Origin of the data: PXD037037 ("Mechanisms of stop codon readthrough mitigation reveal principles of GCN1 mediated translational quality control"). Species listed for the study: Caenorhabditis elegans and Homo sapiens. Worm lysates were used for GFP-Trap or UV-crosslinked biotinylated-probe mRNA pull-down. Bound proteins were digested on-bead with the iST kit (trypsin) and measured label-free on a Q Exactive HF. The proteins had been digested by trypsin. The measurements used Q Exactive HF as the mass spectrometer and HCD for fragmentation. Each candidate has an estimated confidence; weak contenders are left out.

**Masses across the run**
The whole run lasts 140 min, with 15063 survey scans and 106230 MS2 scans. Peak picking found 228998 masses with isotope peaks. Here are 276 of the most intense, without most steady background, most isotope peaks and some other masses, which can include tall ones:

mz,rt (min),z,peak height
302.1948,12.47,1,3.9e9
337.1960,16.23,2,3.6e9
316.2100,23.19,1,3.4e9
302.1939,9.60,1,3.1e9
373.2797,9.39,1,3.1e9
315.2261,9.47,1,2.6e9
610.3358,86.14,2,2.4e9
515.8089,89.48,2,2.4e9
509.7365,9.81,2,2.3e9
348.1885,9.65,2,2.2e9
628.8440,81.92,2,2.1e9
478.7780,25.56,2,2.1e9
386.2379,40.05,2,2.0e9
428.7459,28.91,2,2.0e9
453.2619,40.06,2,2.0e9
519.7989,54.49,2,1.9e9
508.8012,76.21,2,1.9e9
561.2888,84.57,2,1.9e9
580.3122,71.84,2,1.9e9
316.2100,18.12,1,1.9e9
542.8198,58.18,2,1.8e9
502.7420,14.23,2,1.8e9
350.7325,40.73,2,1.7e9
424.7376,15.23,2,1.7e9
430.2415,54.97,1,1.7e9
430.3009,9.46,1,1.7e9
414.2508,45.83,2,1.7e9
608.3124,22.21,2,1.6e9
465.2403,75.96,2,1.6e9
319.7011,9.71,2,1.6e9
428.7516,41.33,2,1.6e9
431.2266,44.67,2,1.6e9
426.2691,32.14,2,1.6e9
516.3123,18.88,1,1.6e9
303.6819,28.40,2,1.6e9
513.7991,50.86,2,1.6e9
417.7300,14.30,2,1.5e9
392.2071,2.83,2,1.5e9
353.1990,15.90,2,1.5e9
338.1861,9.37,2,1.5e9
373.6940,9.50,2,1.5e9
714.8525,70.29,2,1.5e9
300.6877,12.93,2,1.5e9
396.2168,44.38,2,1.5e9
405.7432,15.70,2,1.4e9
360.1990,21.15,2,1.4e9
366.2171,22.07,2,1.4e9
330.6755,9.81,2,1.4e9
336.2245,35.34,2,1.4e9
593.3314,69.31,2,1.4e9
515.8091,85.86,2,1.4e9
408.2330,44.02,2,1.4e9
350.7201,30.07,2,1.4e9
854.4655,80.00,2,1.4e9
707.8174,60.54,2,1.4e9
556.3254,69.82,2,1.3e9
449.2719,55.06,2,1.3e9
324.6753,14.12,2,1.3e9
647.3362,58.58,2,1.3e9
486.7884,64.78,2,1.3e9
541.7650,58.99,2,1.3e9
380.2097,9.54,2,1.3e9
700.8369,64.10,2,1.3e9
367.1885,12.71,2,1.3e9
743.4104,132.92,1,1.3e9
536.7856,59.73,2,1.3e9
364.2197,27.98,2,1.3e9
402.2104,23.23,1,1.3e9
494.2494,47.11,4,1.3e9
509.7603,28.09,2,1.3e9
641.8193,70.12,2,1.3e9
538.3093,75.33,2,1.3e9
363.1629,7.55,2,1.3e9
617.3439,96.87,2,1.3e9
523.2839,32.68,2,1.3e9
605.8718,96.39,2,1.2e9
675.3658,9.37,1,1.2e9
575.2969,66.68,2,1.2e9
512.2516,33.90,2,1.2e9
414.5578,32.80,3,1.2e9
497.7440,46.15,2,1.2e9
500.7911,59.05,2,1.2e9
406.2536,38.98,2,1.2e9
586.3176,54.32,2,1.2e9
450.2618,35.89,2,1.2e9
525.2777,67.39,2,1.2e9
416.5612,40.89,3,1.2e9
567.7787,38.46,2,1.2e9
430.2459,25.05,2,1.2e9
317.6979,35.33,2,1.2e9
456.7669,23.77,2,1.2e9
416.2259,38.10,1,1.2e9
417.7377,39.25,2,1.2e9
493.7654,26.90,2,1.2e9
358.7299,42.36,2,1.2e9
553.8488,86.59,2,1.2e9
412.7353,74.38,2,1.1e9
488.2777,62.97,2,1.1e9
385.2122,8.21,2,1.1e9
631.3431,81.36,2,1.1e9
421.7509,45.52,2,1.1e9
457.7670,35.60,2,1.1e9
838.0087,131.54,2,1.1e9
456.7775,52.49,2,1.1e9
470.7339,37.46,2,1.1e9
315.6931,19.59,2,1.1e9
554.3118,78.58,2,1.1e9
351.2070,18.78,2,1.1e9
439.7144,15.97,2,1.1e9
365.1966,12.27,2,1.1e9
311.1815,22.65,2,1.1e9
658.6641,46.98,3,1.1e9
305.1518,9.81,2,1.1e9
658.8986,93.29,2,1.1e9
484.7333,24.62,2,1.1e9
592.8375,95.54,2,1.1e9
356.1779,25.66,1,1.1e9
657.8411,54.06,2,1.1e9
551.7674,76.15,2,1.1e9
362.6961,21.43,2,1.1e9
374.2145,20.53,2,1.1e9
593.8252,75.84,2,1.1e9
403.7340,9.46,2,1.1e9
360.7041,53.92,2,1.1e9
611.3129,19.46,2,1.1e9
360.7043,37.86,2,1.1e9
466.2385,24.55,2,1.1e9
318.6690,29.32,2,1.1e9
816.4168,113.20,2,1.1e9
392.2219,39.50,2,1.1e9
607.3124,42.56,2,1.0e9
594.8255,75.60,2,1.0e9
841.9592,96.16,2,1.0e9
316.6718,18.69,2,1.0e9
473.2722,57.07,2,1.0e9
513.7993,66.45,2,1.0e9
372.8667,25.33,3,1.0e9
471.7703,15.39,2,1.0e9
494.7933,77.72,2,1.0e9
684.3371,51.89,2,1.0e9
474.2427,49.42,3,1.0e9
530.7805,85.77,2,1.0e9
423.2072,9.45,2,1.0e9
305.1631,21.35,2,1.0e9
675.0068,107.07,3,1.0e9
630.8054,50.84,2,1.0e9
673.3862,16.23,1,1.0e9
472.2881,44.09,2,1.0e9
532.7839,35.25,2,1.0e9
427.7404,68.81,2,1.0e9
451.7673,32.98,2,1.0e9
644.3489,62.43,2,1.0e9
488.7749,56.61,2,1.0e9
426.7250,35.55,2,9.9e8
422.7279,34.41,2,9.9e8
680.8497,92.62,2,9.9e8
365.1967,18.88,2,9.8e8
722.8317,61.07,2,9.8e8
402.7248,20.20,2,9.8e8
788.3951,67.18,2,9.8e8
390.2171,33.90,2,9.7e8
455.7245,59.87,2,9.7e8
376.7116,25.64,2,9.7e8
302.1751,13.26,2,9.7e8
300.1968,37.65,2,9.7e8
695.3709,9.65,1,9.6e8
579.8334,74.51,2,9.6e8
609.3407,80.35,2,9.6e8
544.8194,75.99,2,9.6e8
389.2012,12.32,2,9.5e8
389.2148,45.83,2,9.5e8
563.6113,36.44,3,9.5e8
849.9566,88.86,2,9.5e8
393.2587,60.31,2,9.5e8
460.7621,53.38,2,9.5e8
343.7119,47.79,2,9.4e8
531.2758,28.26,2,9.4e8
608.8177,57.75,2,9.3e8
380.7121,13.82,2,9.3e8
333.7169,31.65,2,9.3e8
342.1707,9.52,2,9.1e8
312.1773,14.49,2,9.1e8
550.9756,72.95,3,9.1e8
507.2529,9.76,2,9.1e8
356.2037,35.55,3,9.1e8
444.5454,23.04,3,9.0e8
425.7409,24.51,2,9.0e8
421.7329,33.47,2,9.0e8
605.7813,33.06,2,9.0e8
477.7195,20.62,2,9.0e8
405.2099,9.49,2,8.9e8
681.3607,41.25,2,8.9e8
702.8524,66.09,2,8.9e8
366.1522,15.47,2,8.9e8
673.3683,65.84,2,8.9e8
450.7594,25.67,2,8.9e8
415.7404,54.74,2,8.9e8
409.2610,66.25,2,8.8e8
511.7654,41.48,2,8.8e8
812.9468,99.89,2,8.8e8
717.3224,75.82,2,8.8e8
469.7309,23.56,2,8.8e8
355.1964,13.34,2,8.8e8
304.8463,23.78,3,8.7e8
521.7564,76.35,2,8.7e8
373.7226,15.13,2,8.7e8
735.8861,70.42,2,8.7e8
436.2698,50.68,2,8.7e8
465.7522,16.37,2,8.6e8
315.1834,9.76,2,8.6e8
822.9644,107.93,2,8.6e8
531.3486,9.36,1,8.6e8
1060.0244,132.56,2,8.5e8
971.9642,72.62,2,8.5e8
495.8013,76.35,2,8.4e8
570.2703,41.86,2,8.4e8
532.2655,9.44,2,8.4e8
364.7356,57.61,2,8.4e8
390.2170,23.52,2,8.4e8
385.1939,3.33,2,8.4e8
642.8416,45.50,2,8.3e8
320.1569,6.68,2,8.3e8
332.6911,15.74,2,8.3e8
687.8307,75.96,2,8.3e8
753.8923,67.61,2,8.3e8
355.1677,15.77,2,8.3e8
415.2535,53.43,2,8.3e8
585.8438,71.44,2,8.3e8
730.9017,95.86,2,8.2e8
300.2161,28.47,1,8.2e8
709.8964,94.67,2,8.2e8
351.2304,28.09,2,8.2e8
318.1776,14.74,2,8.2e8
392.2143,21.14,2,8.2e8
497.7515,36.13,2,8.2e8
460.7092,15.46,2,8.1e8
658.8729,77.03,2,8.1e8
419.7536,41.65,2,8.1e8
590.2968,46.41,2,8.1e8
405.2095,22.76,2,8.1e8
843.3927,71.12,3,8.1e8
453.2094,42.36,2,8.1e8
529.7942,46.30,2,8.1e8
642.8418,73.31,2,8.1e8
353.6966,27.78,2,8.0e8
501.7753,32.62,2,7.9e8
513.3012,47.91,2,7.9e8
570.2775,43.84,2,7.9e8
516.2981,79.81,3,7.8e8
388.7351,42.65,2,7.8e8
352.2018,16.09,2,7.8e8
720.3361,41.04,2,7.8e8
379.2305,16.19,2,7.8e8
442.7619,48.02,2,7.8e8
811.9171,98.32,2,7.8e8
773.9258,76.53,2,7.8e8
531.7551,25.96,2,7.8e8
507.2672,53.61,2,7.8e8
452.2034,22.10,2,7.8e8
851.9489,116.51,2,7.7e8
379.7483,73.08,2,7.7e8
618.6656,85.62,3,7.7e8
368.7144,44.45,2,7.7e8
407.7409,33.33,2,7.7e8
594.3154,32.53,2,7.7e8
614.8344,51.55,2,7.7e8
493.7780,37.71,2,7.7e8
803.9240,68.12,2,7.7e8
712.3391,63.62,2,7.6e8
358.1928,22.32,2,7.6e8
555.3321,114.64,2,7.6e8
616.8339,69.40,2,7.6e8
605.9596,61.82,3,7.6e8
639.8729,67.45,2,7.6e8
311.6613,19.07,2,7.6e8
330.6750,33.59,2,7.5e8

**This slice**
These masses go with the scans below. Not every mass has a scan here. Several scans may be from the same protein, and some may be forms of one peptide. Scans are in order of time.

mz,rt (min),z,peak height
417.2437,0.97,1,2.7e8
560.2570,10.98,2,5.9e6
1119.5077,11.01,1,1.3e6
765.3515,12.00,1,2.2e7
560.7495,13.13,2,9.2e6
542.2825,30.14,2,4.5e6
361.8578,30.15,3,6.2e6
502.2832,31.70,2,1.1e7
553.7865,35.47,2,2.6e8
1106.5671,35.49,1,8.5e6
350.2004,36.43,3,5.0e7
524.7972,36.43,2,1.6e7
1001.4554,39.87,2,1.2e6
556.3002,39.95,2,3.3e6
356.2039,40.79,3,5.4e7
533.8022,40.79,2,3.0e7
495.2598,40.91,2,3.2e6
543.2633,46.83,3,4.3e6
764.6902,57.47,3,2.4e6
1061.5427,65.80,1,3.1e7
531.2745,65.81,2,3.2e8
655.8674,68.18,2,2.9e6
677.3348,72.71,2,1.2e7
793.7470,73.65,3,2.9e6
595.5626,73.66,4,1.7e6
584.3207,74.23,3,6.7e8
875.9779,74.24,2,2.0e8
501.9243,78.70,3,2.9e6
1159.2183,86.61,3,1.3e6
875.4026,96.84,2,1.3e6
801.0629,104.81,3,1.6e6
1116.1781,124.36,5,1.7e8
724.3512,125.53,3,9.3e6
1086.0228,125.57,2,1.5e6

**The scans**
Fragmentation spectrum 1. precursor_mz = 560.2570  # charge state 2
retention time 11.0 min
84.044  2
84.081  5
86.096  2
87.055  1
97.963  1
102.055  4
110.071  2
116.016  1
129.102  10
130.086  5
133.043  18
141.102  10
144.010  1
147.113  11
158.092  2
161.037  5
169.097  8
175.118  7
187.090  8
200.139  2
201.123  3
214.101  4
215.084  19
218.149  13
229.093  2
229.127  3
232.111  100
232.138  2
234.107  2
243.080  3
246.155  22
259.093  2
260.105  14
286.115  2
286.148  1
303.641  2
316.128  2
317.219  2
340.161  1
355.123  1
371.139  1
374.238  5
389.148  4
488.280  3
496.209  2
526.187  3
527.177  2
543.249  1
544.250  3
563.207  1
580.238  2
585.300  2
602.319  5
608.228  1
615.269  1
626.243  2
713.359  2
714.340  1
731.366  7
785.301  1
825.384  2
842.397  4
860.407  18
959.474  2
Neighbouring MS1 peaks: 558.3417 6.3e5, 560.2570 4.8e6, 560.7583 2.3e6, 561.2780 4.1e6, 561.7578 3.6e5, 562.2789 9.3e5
Candidates:
1. C[Carbamidomethyl]VEENNGVAK [0.99]
Fragment assignments: imm(E-H2O) 84.044, imm(K-NH3) 84.081, imm(N) 87.055, imm(E) 102.055, y1-H2O 129.102, y1-NH3 130.086, a1 133.043, y1 147.113, y2-H2O 200.139, y2-NH3 201.123, y2 218.149, internal NN 229.093, a2 232.111, internal EE 259.093, b2 260.105, internal NNG 286.115, y3 317.219, b3-H2O 371.139, y4 374.238, b3 389.148, y5 488.280, y6-NH3 585.300, y6 602.319, y7-H2O 713.359, y7-NH3 714.340, y7 731.366, y8-H2O 842.397, y8 860.407, y9 959.474

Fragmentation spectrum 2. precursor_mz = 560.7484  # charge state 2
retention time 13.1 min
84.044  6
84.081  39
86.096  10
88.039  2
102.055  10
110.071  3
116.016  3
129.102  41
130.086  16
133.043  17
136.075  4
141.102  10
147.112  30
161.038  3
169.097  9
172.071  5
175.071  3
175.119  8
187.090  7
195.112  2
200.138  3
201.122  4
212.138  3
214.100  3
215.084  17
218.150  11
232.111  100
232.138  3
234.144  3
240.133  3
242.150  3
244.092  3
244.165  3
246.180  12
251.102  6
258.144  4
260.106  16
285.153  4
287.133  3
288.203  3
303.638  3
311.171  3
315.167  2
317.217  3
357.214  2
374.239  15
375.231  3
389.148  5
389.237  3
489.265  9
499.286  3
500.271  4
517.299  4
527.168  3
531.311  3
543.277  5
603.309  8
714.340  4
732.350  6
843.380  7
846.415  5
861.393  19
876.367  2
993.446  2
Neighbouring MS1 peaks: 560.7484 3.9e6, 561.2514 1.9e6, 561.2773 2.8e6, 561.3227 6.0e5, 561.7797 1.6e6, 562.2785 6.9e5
Relative to scan 1, this peptide measures about 0.98 Da heavier. The peaks in common include that scan's b2, b3, y1, y2, y3 and y4. Shifted by that mass: that scan's y5 to 489.265, y6 to 603.309, y7 to 732.350, y8 to 861.393.
Candidates:
1. C[Carbamidomethyl]VEENN[Deamidated]GVAK [0.99]
Fragment assignments: imm(E-H2O) 84.044, imm(K-NH3) 84.081, imm(E) 102.055, y1-H2O 129.102, y1-NH3 130.086, a1 133.043, y1 147.112, y2-H2O 200.138, y2-NH3 201.122, y2 218.150, a2 232.111, internal EN 244.092, b2 260.106, y3 317.217, y4-NH3 357.214, y4 374.239, b3 389.148, y5 489.265, y6 603.309, y7-H2O 714.340, y7 732.350, y8-H2O 843.380, y8 861.393

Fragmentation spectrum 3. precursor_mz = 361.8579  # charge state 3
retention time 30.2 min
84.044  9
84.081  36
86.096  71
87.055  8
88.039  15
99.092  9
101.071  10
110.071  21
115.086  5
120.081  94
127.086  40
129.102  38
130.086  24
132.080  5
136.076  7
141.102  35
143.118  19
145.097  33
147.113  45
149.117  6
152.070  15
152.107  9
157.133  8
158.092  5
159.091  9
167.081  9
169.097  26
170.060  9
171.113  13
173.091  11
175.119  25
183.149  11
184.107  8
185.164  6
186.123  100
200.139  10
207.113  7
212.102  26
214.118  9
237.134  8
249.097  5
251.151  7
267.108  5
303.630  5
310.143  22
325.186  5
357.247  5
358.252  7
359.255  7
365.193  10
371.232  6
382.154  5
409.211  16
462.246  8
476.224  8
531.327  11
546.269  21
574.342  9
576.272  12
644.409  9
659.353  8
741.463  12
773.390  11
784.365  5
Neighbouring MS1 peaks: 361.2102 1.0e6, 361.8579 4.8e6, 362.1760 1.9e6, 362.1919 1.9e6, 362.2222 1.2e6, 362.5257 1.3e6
Candidates:
1. NVPNLHVM[Dioxidation]K [0.90]
Fragment assignments: imm(K-NH3) 84.081, imm(L/I) 86.096, a1 87.055, imm(H) 110.071, y1-H2O 129.102, y1-NH3 130.086, y1 147.113, a2 186.123, b2 214.118, y2 310.143, internal PNL 325.186, internal NLH 365.193, y3 409.211, internal PNLH 462.246, y4 546.269, y5 659.353, y6 773.390

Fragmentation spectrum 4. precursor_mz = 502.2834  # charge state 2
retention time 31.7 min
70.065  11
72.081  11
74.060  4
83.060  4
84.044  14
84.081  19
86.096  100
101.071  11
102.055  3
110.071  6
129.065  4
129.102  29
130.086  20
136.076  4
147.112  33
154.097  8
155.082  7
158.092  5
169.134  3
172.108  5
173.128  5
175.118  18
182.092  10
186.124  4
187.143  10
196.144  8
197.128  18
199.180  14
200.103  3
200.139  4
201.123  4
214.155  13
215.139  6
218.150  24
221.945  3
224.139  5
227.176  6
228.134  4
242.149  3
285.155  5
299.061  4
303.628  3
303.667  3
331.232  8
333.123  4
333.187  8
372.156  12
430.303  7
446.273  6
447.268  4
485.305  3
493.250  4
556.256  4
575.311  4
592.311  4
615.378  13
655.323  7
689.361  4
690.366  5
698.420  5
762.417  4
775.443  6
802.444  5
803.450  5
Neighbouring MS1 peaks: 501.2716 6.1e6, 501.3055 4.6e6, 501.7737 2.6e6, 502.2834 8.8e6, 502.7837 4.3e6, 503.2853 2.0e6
Candidates:
1. QLM[Oxidation]GQVLAK [0.99]
Fragment assignments: imm(V) 72.081, imm(Q-NH3) 84.044, imm(K-NH3) 84.081, imm(L/I) 86.096, a1 101.071, y1-H2O 129.102, y1-NH3 130.086, y1 147.112, y2-H2O 200.139, y2-NH3 201.123, a2 214.155, y2 218.150, b2-H2O 224.139, internal QV 228.134, b2 242.149, internal GQV 285.155, y3 331.232, internal M[Oxidation]GQ 333.123, b3-NH3 372.156, y4 430.303, b5-H2O 556.256, y6 615.378, b6-H2O 655.323, y7-CH4SO 698.420, y7 762.417

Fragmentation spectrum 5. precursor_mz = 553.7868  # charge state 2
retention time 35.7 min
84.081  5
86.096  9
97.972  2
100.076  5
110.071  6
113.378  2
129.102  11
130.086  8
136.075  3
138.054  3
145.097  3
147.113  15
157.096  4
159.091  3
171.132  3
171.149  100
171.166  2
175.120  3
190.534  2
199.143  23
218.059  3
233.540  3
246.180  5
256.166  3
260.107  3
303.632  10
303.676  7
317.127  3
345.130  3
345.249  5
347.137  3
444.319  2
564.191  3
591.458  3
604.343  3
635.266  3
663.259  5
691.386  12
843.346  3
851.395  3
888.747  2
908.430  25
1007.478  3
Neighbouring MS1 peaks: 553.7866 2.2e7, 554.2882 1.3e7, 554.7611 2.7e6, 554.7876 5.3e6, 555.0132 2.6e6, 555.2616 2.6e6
Candidates:
1. VVGC[Carbamidomethyl]SC[Carbamidomethyl]VVVK [0.99]
Fragment assignments: imm(K-NH3) 84.081, y1-H2O 129.102, y1-NH3 130.086, y1 147.113, internal VG 157.096, a2 171.149, b2 199.143, internal GC[Carbamidomethyl] 218.059, y2 246.180, b3 256.166, internal C[Carbamidomethyl]V 260.107, internal VGC[Carbamidomethyl] 317.127, y3 345.249, internal SC[Carbamidomethyl]V 347.137, y4 444.319, y5 604.343, a6 635.266, b6 663.259, y6 691.386, y7 851.395, y8 908.430

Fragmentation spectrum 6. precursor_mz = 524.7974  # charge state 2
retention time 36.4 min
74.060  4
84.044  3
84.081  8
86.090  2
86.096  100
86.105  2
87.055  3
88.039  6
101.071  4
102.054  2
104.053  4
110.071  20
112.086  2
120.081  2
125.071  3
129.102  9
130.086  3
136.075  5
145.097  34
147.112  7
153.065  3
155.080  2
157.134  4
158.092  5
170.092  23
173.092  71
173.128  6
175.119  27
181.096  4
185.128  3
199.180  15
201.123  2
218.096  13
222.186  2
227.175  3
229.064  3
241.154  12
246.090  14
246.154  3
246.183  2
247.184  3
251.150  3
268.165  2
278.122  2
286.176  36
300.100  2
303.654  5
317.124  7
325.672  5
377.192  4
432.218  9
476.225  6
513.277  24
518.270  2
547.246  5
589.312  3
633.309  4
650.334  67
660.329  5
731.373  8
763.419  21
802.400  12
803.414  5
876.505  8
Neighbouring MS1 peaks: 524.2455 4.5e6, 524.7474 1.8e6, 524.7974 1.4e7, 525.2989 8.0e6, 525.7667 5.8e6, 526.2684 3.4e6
Candidates:
1. TALIHD[Dehydrated]GLAR [0.85]
Fragment assignments: a1 74.060, imm(L/I) 86.096, imm(H) 110.071, imm(R-NH3) 112.086, a2 145.097, b2-H2O 155.080, internal AL-CO 157.134, y1-NH3 158.092, b2 173.092, y1 175.119, internal AL 185.128, internal LI-CO 199.180, internal LI 227.175, y2 246.154, internal IH 251.150, b3-H2O 268.165, b3 286.176, y6++ 325.672, y5 513.277, y6-NH3 633.309, y6 650.334, y7 763.419, y8 876.505

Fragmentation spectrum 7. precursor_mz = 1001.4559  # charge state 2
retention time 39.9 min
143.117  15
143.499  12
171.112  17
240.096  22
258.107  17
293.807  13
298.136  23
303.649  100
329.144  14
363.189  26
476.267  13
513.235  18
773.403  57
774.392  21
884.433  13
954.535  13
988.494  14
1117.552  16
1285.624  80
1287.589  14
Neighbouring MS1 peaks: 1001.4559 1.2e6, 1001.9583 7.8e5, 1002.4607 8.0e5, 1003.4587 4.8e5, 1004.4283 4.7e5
Candidates:
1. VAEQC[Carbamidomethyl]EPAESQPEALSEK [0.90]
Fragment assignments: a2 143.117, b2 171.112, internal EQ-H2O 240.096, internal EQ 258.107, internal AEQ 329.144, y3 363.189, y4 476.267, y7 773.403, y8-NH3 884.433, y9 988.494, y12 1285.624

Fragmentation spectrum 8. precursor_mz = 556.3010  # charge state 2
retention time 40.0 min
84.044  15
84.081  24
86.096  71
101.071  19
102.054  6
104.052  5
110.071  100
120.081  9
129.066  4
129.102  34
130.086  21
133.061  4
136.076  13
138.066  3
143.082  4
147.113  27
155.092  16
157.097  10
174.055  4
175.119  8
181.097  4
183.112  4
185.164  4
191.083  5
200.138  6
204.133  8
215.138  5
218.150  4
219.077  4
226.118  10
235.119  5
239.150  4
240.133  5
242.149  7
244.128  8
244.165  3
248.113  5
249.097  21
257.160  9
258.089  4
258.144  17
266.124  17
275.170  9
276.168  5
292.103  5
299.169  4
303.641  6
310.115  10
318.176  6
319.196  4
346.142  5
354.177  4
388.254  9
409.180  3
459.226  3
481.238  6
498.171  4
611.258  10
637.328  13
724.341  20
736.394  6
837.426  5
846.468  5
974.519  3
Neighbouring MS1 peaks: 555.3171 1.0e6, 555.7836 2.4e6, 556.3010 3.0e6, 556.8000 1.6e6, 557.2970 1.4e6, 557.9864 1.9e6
Candidates: no peptide assigned

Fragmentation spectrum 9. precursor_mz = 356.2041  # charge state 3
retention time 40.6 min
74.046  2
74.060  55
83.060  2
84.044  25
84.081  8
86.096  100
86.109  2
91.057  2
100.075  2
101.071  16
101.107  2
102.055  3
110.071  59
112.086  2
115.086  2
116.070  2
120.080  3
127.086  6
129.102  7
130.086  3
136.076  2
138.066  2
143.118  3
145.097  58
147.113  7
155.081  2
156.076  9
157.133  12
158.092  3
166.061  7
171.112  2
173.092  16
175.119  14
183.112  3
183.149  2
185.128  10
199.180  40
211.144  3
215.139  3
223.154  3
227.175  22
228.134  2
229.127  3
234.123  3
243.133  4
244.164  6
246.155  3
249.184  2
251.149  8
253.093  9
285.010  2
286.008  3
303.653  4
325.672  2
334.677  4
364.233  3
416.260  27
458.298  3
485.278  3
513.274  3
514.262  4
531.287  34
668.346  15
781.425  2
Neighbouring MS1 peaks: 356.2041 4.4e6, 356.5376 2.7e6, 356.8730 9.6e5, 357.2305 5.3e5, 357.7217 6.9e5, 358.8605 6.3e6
Against scan 6, the neutral mass is about 18.01 Da heavier. Recurring here: that scan's b2, y1 and y2. Shifted by that mass, divided by the ion's charge: scan 6's y5 to 531.287, y6 to 668.346, y6++ to 334.677, y7 to 781.425.
Candidates:
1. TALIHDGLAR [0.99]
Fragment assignments: a1 74.060, imm(L/I) 86.096, imm(H) 110.071, imm(R-NH3) 112.086, internal GL-CO 143.118, a2 145.097, b2-H2O 155.081, internal AL-CO 157.133, y1-NH3 158.092, internal GL 171.112, b2 173.092, y1 175.119, internal AL 185.128, internal LI-CO 199.180, internal IH-CO 223.154, internal LI 227.175, y2-NH3 229.127, y2 246.155, internal IH 251.149, internal HD 253.093, y6-H2O++ 325.672, y6++ 334.677, internal LIH 364.233, y4 416.260, y5-H2O 513.274, y5-NH3 514.262, y5 531.287, y6 668.346, y7 781.425

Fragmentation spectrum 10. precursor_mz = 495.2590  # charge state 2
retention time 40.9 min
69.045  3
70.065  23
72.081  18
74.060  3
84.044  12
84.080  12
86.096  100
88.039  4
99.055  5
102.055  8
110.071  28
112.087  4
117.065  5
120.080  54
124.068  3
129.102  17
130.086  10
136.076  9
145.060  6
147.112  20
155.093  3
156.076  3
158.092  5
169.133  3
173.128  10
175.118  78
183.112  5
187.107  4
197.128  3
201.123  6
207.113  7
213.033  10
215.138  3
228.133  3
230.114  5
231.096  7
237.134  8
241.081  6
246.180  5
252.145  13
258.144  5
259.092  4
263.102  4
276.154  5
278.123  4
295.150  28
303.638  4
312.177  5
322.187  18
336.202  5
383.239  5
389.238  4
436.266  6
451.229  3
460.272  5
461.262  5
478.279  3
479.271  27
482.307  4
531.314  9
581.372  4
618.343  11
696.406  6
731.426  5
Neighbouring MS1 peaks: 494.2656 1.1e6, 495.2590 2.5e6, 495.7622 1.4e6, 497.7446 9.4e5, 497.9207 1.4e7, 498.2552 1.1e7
Candidates:
1. EELSAALEK [0.99]
Fragment assignments: imm(E-H2O) 84.044, imm(K-NH3) 84.080, imm(L/I) 86.096, a1 102.055, y1-H2O 129.102, y1-NH3 130.086, y1 147.112, internal SAA 230.114, a2 231.096, b2-H2O 241.081, y2-H2O 258.144, b2 259.092, y2 276.154, y3 389.238, y4 460.272, y5 531.314, y6 618.343, y7 731.426

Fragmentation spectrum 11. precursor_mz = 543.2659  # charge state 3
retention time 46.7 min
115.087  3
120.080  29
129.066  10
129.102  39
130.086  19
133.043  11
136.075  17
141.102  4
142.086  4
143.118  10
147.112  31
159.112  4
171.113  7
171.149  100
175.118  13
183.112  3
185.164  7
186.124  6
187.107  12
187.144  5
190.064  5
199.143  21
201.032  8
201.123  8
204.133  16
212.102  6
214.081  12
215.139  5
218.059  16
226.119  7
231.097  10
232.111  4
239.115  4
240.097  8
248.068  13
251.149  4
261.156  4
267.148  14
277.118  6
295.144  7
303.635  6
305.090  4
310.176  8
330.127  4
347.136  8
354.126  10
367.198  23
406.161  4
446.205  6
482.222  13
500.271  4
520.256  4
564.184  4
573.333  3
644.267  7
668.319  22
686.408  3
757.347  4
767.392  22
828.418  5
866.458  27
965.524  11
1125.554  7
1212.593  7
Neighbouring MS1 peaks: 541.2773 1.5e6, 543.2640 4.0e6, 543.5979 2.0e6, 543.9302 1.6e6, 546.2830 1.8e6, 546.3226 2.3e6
Compared with scan 5, this peptide measures about 521.22 Da heavier. Recurring here: that scan's b2 and y1. Shifted by that mass: scan 5's y2 to 767.392 (y6 here), y3 to 866.458 (y7 here), y4 to 965.524 (y8 here), y5 to 1125.554 (y9 here), y6 to 1212.593 (y10 here).
Candidates:
1. VVGC[Carbamidomethyl]SC[Carbamidomethyl]VVVK[Carboxymethyl]DYGK [0.75]
Fragment assignments: y1-H2O 129.102, y1-NH3 130.086, imm(C(cam)) 133.043, imm(Y) 136.075, y1 147.112, a2 171.149, y2-H2O 186.124, y2-NH3 187.107, internal GC[Carbamidomethyl]-CO 190.064, b2 199.143, y2 204.133, internal GC[Carbamidomethyl] 218.059, internal C[Carbamidomethyl]S 248.068, internal GC[Carbamidomethyl]S 305.090, internal SC[Carbamidomethyl]V 347.136, y3 367.198, internal SC[Carbamidomethyl]VV 446.205, y4 482.222, internal VVK[Carboxymethyl]D 500.271, y5 668.319, y6 767.392, y7 866.458, y8 965.524, y9 1125.554, y10 1212.593

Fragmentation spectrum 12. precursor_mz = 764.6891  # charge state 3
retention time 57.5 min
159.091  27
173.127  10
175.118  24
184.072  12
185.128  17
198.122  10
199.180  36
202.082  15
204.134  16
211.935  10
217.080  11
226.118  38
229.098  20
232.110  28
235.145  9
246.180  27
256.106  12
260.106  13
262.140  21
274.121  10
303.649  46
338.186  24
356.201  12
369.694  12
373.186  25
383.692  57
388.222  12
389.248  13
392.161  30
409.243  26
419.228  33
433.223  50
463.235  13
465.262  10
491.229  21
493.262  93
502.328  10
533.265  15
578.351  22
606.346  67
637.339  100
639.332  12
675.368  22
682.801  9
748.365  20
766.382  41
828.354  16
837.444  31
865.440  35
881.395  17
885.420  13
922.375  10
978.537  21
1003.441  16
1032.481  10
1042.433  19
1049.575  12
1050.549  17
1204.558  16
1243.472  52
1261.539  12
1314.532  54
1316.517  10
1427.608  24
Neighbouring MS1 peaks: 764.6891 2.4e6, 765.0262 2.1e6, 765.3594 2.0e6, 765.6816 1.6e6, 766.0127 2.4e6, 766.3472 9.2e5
Candidates:
1. RQAHLC[Carbamidomethyl]VLASN[Deamidated]C[Carbamidomethyl]DEPMYVK [0.75]
Fragment assignments: internal LA 185.128, internal PM 229.098, internal C[Carbamidomethyl]V-CO 232.110, y2 246.180, internal C[Carbamidomethyl]V 260.106, internal LC[Carbamidomethyl] 274.121, b3 356.201, b6++ 383.692, internal PMY 392.161, y3 409.243, b7++ 433.223, internal PMYV 491.229, b4 493.262, a5 578.351, b5 606.346, y5 637.339, b6-H2O 748.365, b6 766.382, b14++ 828.354, a7 837.444, b7 865.440, y7 881.395, b8 978.537, b9 1049.575, y10 1243.472, y11 1314.532, y12 1427.608

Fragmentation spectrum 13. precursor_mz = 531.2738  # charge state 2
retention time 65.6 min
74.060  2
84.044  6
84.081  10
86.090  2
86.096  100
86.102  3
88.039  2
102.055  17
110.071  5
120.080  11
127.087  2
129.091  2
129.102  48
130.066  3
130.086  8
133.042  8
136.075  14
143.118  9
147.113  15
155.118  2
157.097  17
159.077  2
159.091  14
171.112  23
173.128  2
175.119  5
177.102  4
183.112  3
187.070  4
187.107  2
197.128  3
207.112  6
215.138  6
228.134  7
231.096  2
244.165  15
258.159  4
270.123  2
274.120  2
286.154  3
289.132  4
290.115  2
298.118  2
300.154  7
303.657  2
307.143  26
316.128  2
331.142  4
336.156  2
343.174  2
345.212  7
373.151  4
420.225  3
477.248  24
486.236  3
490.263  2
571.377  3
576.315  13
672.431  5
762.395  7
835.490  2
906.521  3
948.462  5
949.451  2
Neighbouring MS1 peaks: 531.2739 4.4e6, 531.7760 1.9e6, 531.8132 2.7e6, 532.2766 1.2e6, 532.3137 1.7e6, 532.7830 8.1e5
Candidates:
1. LGEWVGLC[Carbamidomethyl]K [0.99]
Fragment assignments: imm(E-H2O) 84.044, imm(K-NH3) 84.081, imm(L/I) 86.096, imm(E) 102.055, y1-H2O 129.102, y1-NH3 130.086, imm(C(cam)) 133.042, a2 143.118, y1 147.113, internal VG 157.097, internal GE-CO 159.077, imm(W) 159.091, b2 171.112, internal GE 187.070, internal WV-CO 258.159, internal LC[Carbamidomethyl] 274.120, internal WV 286.154, y2-H2O 289.132, y2-NH3 290.115, internal EW-H2O 298.118, b3 300.154, y2 307.143, internal EW 316.128, internal GLC[Carbamidomethyl] 331.142, internal WVG 343.174, internal GEW 373.151, y3 420.225, y4 477.248, b4 486.236, y5 576.315, y6 762.395, y8 948.462

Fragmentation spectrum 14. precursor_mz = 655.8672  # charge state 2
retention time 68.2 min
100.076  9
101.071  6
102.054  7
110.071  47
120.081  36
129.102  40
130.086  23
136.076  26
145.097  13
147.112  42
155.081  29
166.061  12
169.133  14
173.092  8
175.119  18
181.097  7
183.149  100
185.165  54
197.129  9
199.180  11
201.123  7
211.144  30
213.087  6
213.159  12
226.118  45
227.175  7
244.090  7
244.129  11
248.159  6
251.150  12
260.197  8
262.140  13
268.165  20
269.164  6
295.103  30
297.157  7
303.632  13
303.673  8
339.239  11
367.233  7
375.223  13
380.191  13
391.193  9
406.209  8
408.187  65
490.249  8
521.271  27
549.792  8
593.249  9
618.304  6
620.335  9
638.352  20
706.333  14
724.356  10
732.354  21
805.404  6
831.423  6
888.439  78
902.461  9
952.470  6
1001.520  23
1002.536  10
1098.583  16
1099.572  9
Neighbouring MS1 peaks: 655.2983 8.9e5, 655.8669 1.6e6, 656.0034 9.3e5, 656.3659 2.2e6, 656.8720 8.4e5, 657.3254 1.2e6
Candidates:
1. LVPLGVNQDLDK [0.99]
Fragment assignments: imm(Q) 101.071, y1-H2O 129.102, y1-NH3 130.086, y1 147.112, a2 185.165, b2 213.159, y2-H2O 244.129, y2 262.140, internal PLG 268.165, internal VPLG 367.233, y3 375.223, y4 490.249, y10++ 549.792, y5 618.304, y6 732.354, y7 831.423, y8 888.439, y9 1001.520, y10 1098.583
Probable co-eluting peptide: LLHSFHSELPVLSDSER, 3+, precursor 656.00. Ions: y1 175.119, b2 227.175, y3 391.193, y5 593.249, y6 706.333, y7 805.404, y8 902.461

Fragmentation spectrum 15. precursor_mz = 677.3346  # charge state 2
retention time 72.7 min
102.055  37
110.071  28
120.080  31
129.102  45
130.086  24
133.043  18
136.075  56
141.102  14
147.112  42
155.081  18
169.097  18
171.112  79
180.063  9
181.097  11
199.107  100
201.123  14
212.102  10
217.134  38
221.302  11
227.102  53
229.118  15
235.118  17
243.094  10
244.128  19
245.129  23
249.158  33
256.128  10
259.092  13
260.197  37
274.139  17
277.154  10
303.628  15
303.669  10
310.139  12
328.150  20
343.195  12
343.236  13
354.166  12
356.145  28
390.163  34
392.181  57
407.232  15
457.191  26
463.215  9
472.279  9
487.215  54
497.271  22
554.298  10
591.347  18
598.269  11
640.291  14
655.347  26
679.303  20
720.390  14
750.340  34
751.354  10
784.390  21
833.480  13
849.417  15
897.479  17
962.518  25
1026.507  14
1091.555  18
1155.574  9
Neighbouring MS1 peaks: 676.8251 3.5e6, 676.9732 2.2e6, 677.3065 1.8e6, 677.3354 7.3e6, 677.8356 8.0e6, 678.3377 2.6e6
Candidates:
1. TPEELETFM[Oxidation]LK [0.99]
Fragment assignments: imm(E) 102.055, imm(F) 120.080, y1-H2O 129.102, y1-NH3 130.086, y1 147.112, a2 171.112, b2-H2O 181.097, b2 199.107, y2 260.197, b3-H2O 310.139, b3 328.150, y3-CH4SO 343.236, internal PEE 356.145, y3 407.232, b4 457.191, y4 554.298, y5-CH4SO 591.347, internal PEELE 598.269, y5 655.347, y6-CH4SO 720.390, y6 784.390, y7-CH4SO 833.480, y7 897.479, y8-CH4SO 962.518, y8 1026.507, y9-CH4SO 1091.555

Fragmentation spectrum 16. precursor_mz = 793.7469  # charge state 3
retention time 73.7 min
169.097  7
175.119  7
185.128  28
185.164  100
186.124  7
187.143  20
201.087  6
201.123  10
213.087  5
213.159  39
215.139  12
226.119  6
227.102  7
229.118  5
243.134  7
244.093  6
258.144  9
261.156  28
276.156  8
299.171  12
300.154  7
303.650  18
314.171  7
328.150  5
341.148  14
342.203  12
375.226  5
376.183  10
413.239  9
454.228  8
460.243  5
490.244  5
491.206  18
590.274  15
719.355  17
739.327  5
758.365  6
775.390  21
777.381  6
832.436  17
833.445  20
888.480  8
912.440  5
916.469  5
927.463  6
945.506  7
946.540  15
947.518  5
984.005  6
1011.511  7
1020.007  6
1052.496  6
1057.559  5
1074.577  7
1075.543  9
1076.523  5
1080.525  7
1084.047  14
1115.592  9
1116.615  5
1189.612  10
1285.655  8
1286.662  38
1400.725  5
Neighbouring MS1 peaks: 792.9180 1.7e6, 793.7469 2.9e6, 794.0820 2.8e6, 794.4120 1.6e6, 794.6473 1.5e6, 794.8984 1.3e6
Candidates:
1. LVEALC[Carbamidomethyl]AEHQINLIK[Carbamidomethyl]VDDNK [0.90]
Fragment assignments: internal AL 185.128, a2 185.164, internal EA 201.087, internal VE-CO 201.123, b2 213.159, internal VE 229.118, y2 261.156, internal VEA 300.154, internal EAL 314.171, b3 342.203, y3 376.183, b4 413.239, y4 491.206, y5 590.274, y6-NH3 758.365, y6 775.390, y7 888.480, y15++ 927.463, y16++ 984.005, y18-NH3++ 1075.543, y18++ 1084.047, y9 1115.592

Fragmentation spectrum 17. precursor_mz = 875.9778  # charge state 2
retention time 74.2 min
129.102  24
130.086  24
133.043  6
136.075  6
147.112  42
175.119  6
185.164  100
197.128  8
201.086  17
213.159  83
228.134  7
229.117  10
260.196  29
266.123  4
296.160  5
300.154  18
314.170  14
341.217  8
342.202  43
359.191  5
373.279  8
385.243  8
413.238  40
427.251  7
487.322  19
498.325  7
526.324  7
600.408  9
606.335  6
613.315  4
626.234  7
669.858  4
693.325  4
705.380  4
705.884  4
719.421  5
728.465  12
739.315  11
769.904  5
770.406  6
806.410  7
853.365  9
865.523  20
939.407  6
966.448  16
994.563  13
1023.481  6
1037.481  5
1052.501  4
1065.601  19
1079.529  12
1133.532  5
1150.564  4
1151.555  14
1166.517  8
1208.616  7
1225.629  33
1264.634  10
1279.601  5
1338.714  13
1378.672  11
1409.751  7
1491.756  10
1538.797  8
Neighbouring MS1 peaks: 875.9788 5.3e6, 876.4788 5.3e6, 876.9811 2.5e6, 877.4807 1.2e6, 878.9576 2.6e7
Against scan 16, this peptide measures about 628.28 Da lighter. Recurring here: scan 16's b2, b3 and b4. Shifted by that mass, divided by the ion's charge: scan 16's y6 to 147.112 (y1 here), y7 to 260.196 (y2 here), y9 to 487.322 (y4 here), y15++ to 613.315 (y10++ here), y16++ to 669.858 (y11++ here).
Candidates:
1. LVEALC[Carbamidomethyl]AEHQINLIK [0.99]
Fragment assignments: y1-H2O 129.102, y1-NH3 130.086, imm(C(cam)) 133.043, y1 147.112, a2 185.164, internal EA 201.086, b2 213.159, internal IN 228.134, internal VE 229.117, y2 260.196, internal HQ 266.123, internal EAL-H2O 296.160, internal VEA 300.154, internal EAL 314.170, internal INL 341.217, b3 342.202, y3 373.279, a4 385.243, b4 413.238, y4 487.322, a5 498.325, b5 526.324, y5 600.408, y10++ 613.315, y11++ 669.858, y12++ 705.380, y12++ M+1 705.884, y6 728.465, y13++ 769.904, y13++ M+1 770.406, y7 865.523, y8 994.563, b9 1023.481, y9 1065.601, b10-H2O 1133.532, b10 1151.555, y10-NH3 1208.616, y10 1225.629, b11 1264.634, y11 1338.714, b12 1378.672, y12 1409.751, b13 1491.756, y13 1538.797

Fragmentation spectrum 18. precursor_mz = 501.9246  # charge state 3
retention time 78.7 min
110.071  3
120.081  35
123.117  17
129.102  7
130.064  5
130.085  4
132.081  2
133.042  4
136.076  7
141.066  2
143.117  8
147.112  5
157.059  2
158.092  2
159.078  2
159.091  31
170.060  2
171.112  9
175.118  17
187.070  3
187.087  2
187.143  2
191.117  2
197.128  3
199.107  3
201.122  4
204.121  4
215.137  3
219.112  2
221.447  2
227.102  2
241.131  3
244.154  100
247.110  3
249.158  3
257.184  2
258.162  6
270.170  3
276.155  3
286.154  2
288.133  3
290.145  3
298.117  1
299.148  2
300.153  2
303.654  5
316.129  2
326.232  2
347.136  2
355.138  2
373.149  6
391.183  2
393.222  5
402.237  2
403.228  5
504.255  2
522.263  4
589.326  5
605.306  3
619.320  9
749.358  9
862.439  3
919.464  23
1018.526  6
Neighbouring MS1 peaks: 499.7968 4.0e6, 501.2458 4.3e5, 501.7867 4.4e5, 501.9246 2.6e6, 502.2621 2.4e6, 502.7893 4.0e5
Compared with scan 13, the neutral mass is about 442.22 Da heavier. The peaks in common include scan 13's b2 and b3. Moved by the same mass: scan 13's y1 to 589.326 (y4 here), y2 to 749.358 (y5 here), y3 to 862.439 (y6 here), y4 to 919.464 (y7 here), y5 to 1018.526 (y8 here).
Candidates:
1. LGEWVGLC[Carbamidomethyl]K[Carboxymethyl]IDR [0.75]
Fragment assignments: imm(C(cam)) 133.042, a2 143.117, y1-NH3 158.092, imm(W) 159.091, b2 171.112, y1 175.118, y2 290.145, b3 300.153, internal GEW-H2O 355.138, internal GEW 373.149, y3 403.228, y4 589.326, y5 749.358, y6 862.439, y7 919.464, y8 1018.526

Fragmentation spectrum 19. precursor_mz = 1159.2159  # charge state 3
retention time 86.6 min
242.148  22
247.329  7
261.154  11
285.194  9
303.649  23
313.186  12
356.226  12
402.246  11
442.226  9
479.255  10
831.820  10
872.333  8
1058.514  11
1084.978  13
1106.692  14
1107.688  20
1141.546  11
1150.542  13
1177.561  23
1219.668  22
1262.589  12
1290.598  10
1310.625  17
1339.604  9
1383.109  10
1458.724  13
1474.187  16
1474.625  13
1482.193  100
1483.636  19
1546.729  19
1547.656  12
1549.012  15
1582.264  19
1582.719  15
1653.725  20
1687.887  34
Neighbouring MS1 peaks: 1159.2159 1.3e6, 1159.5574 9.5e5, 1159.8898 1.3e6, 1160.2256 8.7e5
Candidates:
1. GLAAAEPTANGGLALASIEDQ[Deamidated]GAAAGGYC[Carbamidomethyl]GSRDQVR [0.55]
2. GLAAAEPTANGGLALASIEDQGAAAGGYC[Carbamidomethyl]GSRDQ[Deamidated]VR [0.10]
These differ only in where the modification sits.
Fragment assignments under the best match: b3 242.148, a4 285.194, b4 313.186, y3 402.246, y21++ 1084.978, y22++ 1141.546, y26++ 1290.598, y30++ 1482.193, y31++ 1546.729, y32++ 1582.264, y16 1653.725

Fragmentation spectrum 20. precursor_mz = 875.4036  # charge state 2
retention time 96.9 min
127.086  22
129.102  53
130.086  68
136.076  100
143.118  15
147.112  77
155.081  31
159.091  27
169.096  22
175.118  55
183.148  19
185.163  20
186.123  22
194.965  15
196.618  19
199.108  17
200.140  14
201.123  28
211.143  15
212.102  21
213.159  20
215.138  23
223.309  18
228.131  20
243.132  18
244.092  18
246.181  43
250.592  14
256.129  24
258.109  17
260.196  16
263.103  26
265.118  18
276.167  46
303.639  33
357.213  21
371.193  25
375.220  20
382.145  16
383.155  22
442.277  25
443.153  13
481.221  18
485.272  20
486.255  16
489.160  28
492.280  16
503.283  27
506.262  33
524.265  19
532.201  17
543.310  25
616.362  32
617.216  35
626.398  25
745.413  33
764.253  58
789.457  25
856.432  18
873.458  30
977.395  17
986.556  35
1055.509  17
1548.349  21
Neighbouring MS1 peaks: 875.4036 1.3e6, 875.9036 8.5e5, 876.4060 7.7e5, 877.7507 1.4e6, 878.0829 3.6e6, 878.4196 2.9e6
Candidates:
1. [Gln->pyro-Glu]-QDFDQM[Oxidation]LQEIQEVK [0.99]
Fragment assignments: y1-H2O 129.102, y1-NH3 130.086, y1 147.112, y2 246.181, y3-H2O 357.213, internal LQE 371.193, y3 375.220, y4-H2O 485.272, y4-NH3 486.255, b4 489.160, y4 503.283, y5 616.362, b5 617.216, y6 745.413, b6 764.253, y7-NH3 856.432, y7 873.458, y8 986.556

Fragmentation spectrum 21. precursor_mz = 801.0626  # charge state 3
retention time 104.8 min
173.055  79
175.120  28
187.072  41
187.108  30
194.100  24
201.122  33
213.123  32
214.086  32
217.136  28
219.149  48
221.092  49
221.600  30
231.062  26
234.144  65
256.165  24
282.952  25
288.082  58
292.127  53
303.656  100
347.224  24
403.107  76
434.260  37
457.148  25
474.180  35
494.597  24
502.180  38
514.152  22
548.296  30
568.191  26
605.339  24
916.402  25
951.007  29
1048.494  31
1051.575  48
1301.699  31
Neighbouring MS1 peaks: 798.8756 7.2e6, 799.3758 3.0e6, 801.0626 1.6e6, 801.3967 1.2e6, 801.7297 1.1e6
Candidates:
1. GDDDVFVNTHHILNYLNSLSK [0.99]
Fragment assignments: b2 173.055, y2 234.144, b3 288.082, y3 347.224, b4 403.107, y4 434.260, a5 474.180, b5 502.180, y5 548.296, y9 1051.575, y11 1301.699

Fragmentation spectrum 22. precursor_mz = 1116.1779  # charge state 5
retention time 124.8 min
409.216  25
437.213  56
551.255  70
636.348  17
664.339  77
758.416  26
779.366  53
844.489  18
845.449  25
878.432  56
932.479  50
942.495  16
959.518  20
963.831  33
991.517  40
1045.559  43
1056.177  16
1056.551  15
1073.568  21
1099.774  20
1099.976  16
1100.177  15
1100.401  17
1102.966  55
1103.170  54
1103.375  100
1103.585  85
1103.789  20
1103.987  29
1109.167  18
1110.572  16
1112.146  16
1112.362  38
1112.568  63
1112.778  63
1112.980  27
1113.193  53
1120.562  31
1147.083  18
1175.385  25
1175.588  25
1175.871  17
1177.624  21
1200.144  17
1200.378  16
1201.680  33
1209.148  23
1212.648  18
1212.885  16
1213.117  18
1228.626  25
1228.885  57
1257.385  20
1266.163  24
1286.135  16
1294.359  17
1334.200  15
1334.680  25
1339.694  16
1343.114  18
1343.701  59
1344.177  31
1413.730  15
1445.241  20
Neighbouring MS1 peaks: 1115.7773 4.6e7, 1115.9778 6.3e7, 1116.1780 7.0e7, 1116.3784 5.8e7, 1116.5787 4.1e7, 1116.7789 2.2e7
Candidates: no peptide assigned

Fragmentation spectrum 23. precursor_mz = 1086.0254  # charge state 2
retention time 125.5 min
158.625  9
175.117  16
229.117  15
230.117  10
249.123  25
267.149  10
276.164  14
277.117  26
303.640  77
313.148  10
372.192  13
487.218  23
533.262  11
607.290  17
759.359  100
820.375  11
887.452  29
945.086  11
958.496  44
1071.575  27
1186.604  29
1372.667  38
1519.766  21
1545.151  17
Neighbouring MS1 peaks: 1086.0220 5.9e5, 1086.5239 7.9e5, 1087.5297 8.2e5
Candidates:
1. EFLDFFWDIAKPEQETR [0.99]
Fragment assignments: y1 175.117, internal LD 229.117, a2 249.123, y2 276.164, b2 277.117, b3-H2O 372.192, b4-H2O 487.218, y4 533.262, y6 759.359, y7 887.452, y8 958.496, y9 1071.575, y10 1186.604, y11 1372.667, y12 1519.766

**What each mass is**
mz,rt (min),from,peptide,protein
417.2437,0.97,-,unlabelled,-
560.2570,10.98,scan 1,C[Carbamidomethyl]VEENNGVAK,SLC1A5
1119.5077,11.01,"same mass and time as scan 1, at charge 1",C[Carbamidomethyl]VEENNGVAK,SLC1A5
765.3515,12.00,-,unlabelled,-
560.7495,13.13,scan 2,C[Carbamidomethyl]VEENN[Deamidated]GVAK,SLC1A5
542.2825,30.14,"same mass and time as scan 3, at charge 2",NVPNLHVM[Dioxidation]K,RPS10 (or a close relative)
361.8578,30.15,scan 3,NVPNLHVM[Dioxidation]K,RPS10 (or a close relative)
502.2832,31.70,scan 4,QLM[Oxidation]GQVLAK,MYBBP1A
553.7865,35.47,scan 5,VVGC[Carbamidomethyl]SC[Carbamidomethyl]VVVK,RPS12
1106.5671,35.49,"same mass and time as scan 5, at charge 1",VVGC[Carbamidomethyl]SC[Carbamidomethyl]VVVK,RPS12
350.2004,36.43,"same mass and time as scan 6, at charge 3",TALIHD[Dehydrated]GLAR,RPS12
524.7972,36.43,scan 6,TALIHD[Dehydrated]GLAR,RPS12
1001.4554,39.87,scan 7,VAEQC[Carbamidomethyl]EPAESQPEALSEK,TMF1
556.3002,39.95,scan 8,unlabelled,-
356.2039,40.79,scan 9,TALIHDGLAR,RPS12
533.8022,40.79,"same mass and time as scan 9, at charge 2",TALIHDGLAR,RPS12
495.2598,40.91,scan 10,EELSAALEK,TMF1
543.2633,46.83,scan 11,VVGC[Carbamidomethyl]SC[Carbamidomethyl]VVVK[Carboxymethyl]DYGK (uncertain),"RPS12, if the peptide is right"
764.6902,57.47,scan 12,RQAHLC[Carbamidomethyl]VLASN[Deamidated]C[Carbamidomethyl]DEPMYVK (uncertain),"RPS12, if the peptide is right"
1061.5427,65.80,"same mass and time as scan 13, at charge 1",LGEWVGLC[Carbamidomethyl]K,RPS12
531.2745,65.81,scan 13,LGEWVGLC[Carbamidomethyl]K,RPS12
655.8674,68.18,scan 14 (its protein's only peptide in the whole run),LVPLGVNQDLDK,BRPF1 (rests on one peptide)
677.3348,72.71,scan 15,TPEELETFM[Oxidation]LK,SLC30A9
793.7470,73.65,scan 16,LVEALC[Carbamidomethyl]AEHQINLIK[Carbamidomethyl]VDDNK,RPS12
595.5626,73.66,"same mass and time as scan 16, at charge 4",LVEALC[Carbamidomethyl]AEHQINLIK[Carbamidomethyl]VDDNK,RPS12
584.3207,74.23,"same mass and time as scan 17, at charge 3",LVEALC[Carbamidomethyl]AEHQINLIK,RPS12
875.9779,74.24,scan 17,LVEALC[Carbamidomethyl]AEHQINLIK,RPS12
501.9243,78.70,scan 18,LGEWVGLC[Carbamidomethyl]K[Carboxymethyl]IDR (uncertain),"RPS12, if the peptide is right"
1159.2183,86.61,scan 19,GLAAAEPTANGGLALASIEDQ[Deamidated]GAAAGGYC[Carbamidomethyl]GSRDQVR (uncertain),"SLC1A5, if the peptide is right"
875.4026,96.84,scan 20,[Gln->pyro-Glu]-QDFDQM[Oxidation]LQEIQEVK,SLC30A9
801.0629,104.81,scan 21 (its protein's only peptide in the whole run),GDDDVFVNTHHILNYLNSLSK,B3GNT2 (rests on one peptide)
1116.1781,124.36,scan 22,unlabelled,-
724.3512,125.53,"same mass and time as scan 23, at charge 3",EFLDFFWDIAKPEQETR,MYBBP1A
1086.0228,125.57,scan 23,EFLDFFWDIAKPEQETR,MYBBP1A

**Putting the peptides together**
- Scans 4 and 23: 2 peptides of Myb-binding protein 1A (MYBBP1A, Q9BQG0, Homo sapiens). These scans cover residues 34-50 and 1054-1062 of its 1328 residues.
- Scans 5, 6, 9, 13, 16 and 17: 5 peptides of Small ribosomal subunit protein eS12 (RPS12, P25398, Homo sapiens). These scans cover residues 24-33, 64-83, 85-93 and 103-112 of its 132 residues. Scans 11, 12 and 18 may belong here too.
- Scans 7 and 10: 2 peptides of TATA element modulatory factor (TMF1, P82094, Homo sapiens). These scans cover residues 427-444 and 694-702 of its 1093 residues.
- Scans 15 and 20: 2 peptides of Proton-coupled zinc antiporter SLC30A9, mitochondrial (SLC30A9, Q6PML9, Homo sapiens). These scans cover residues 509-533 of its 568 residues.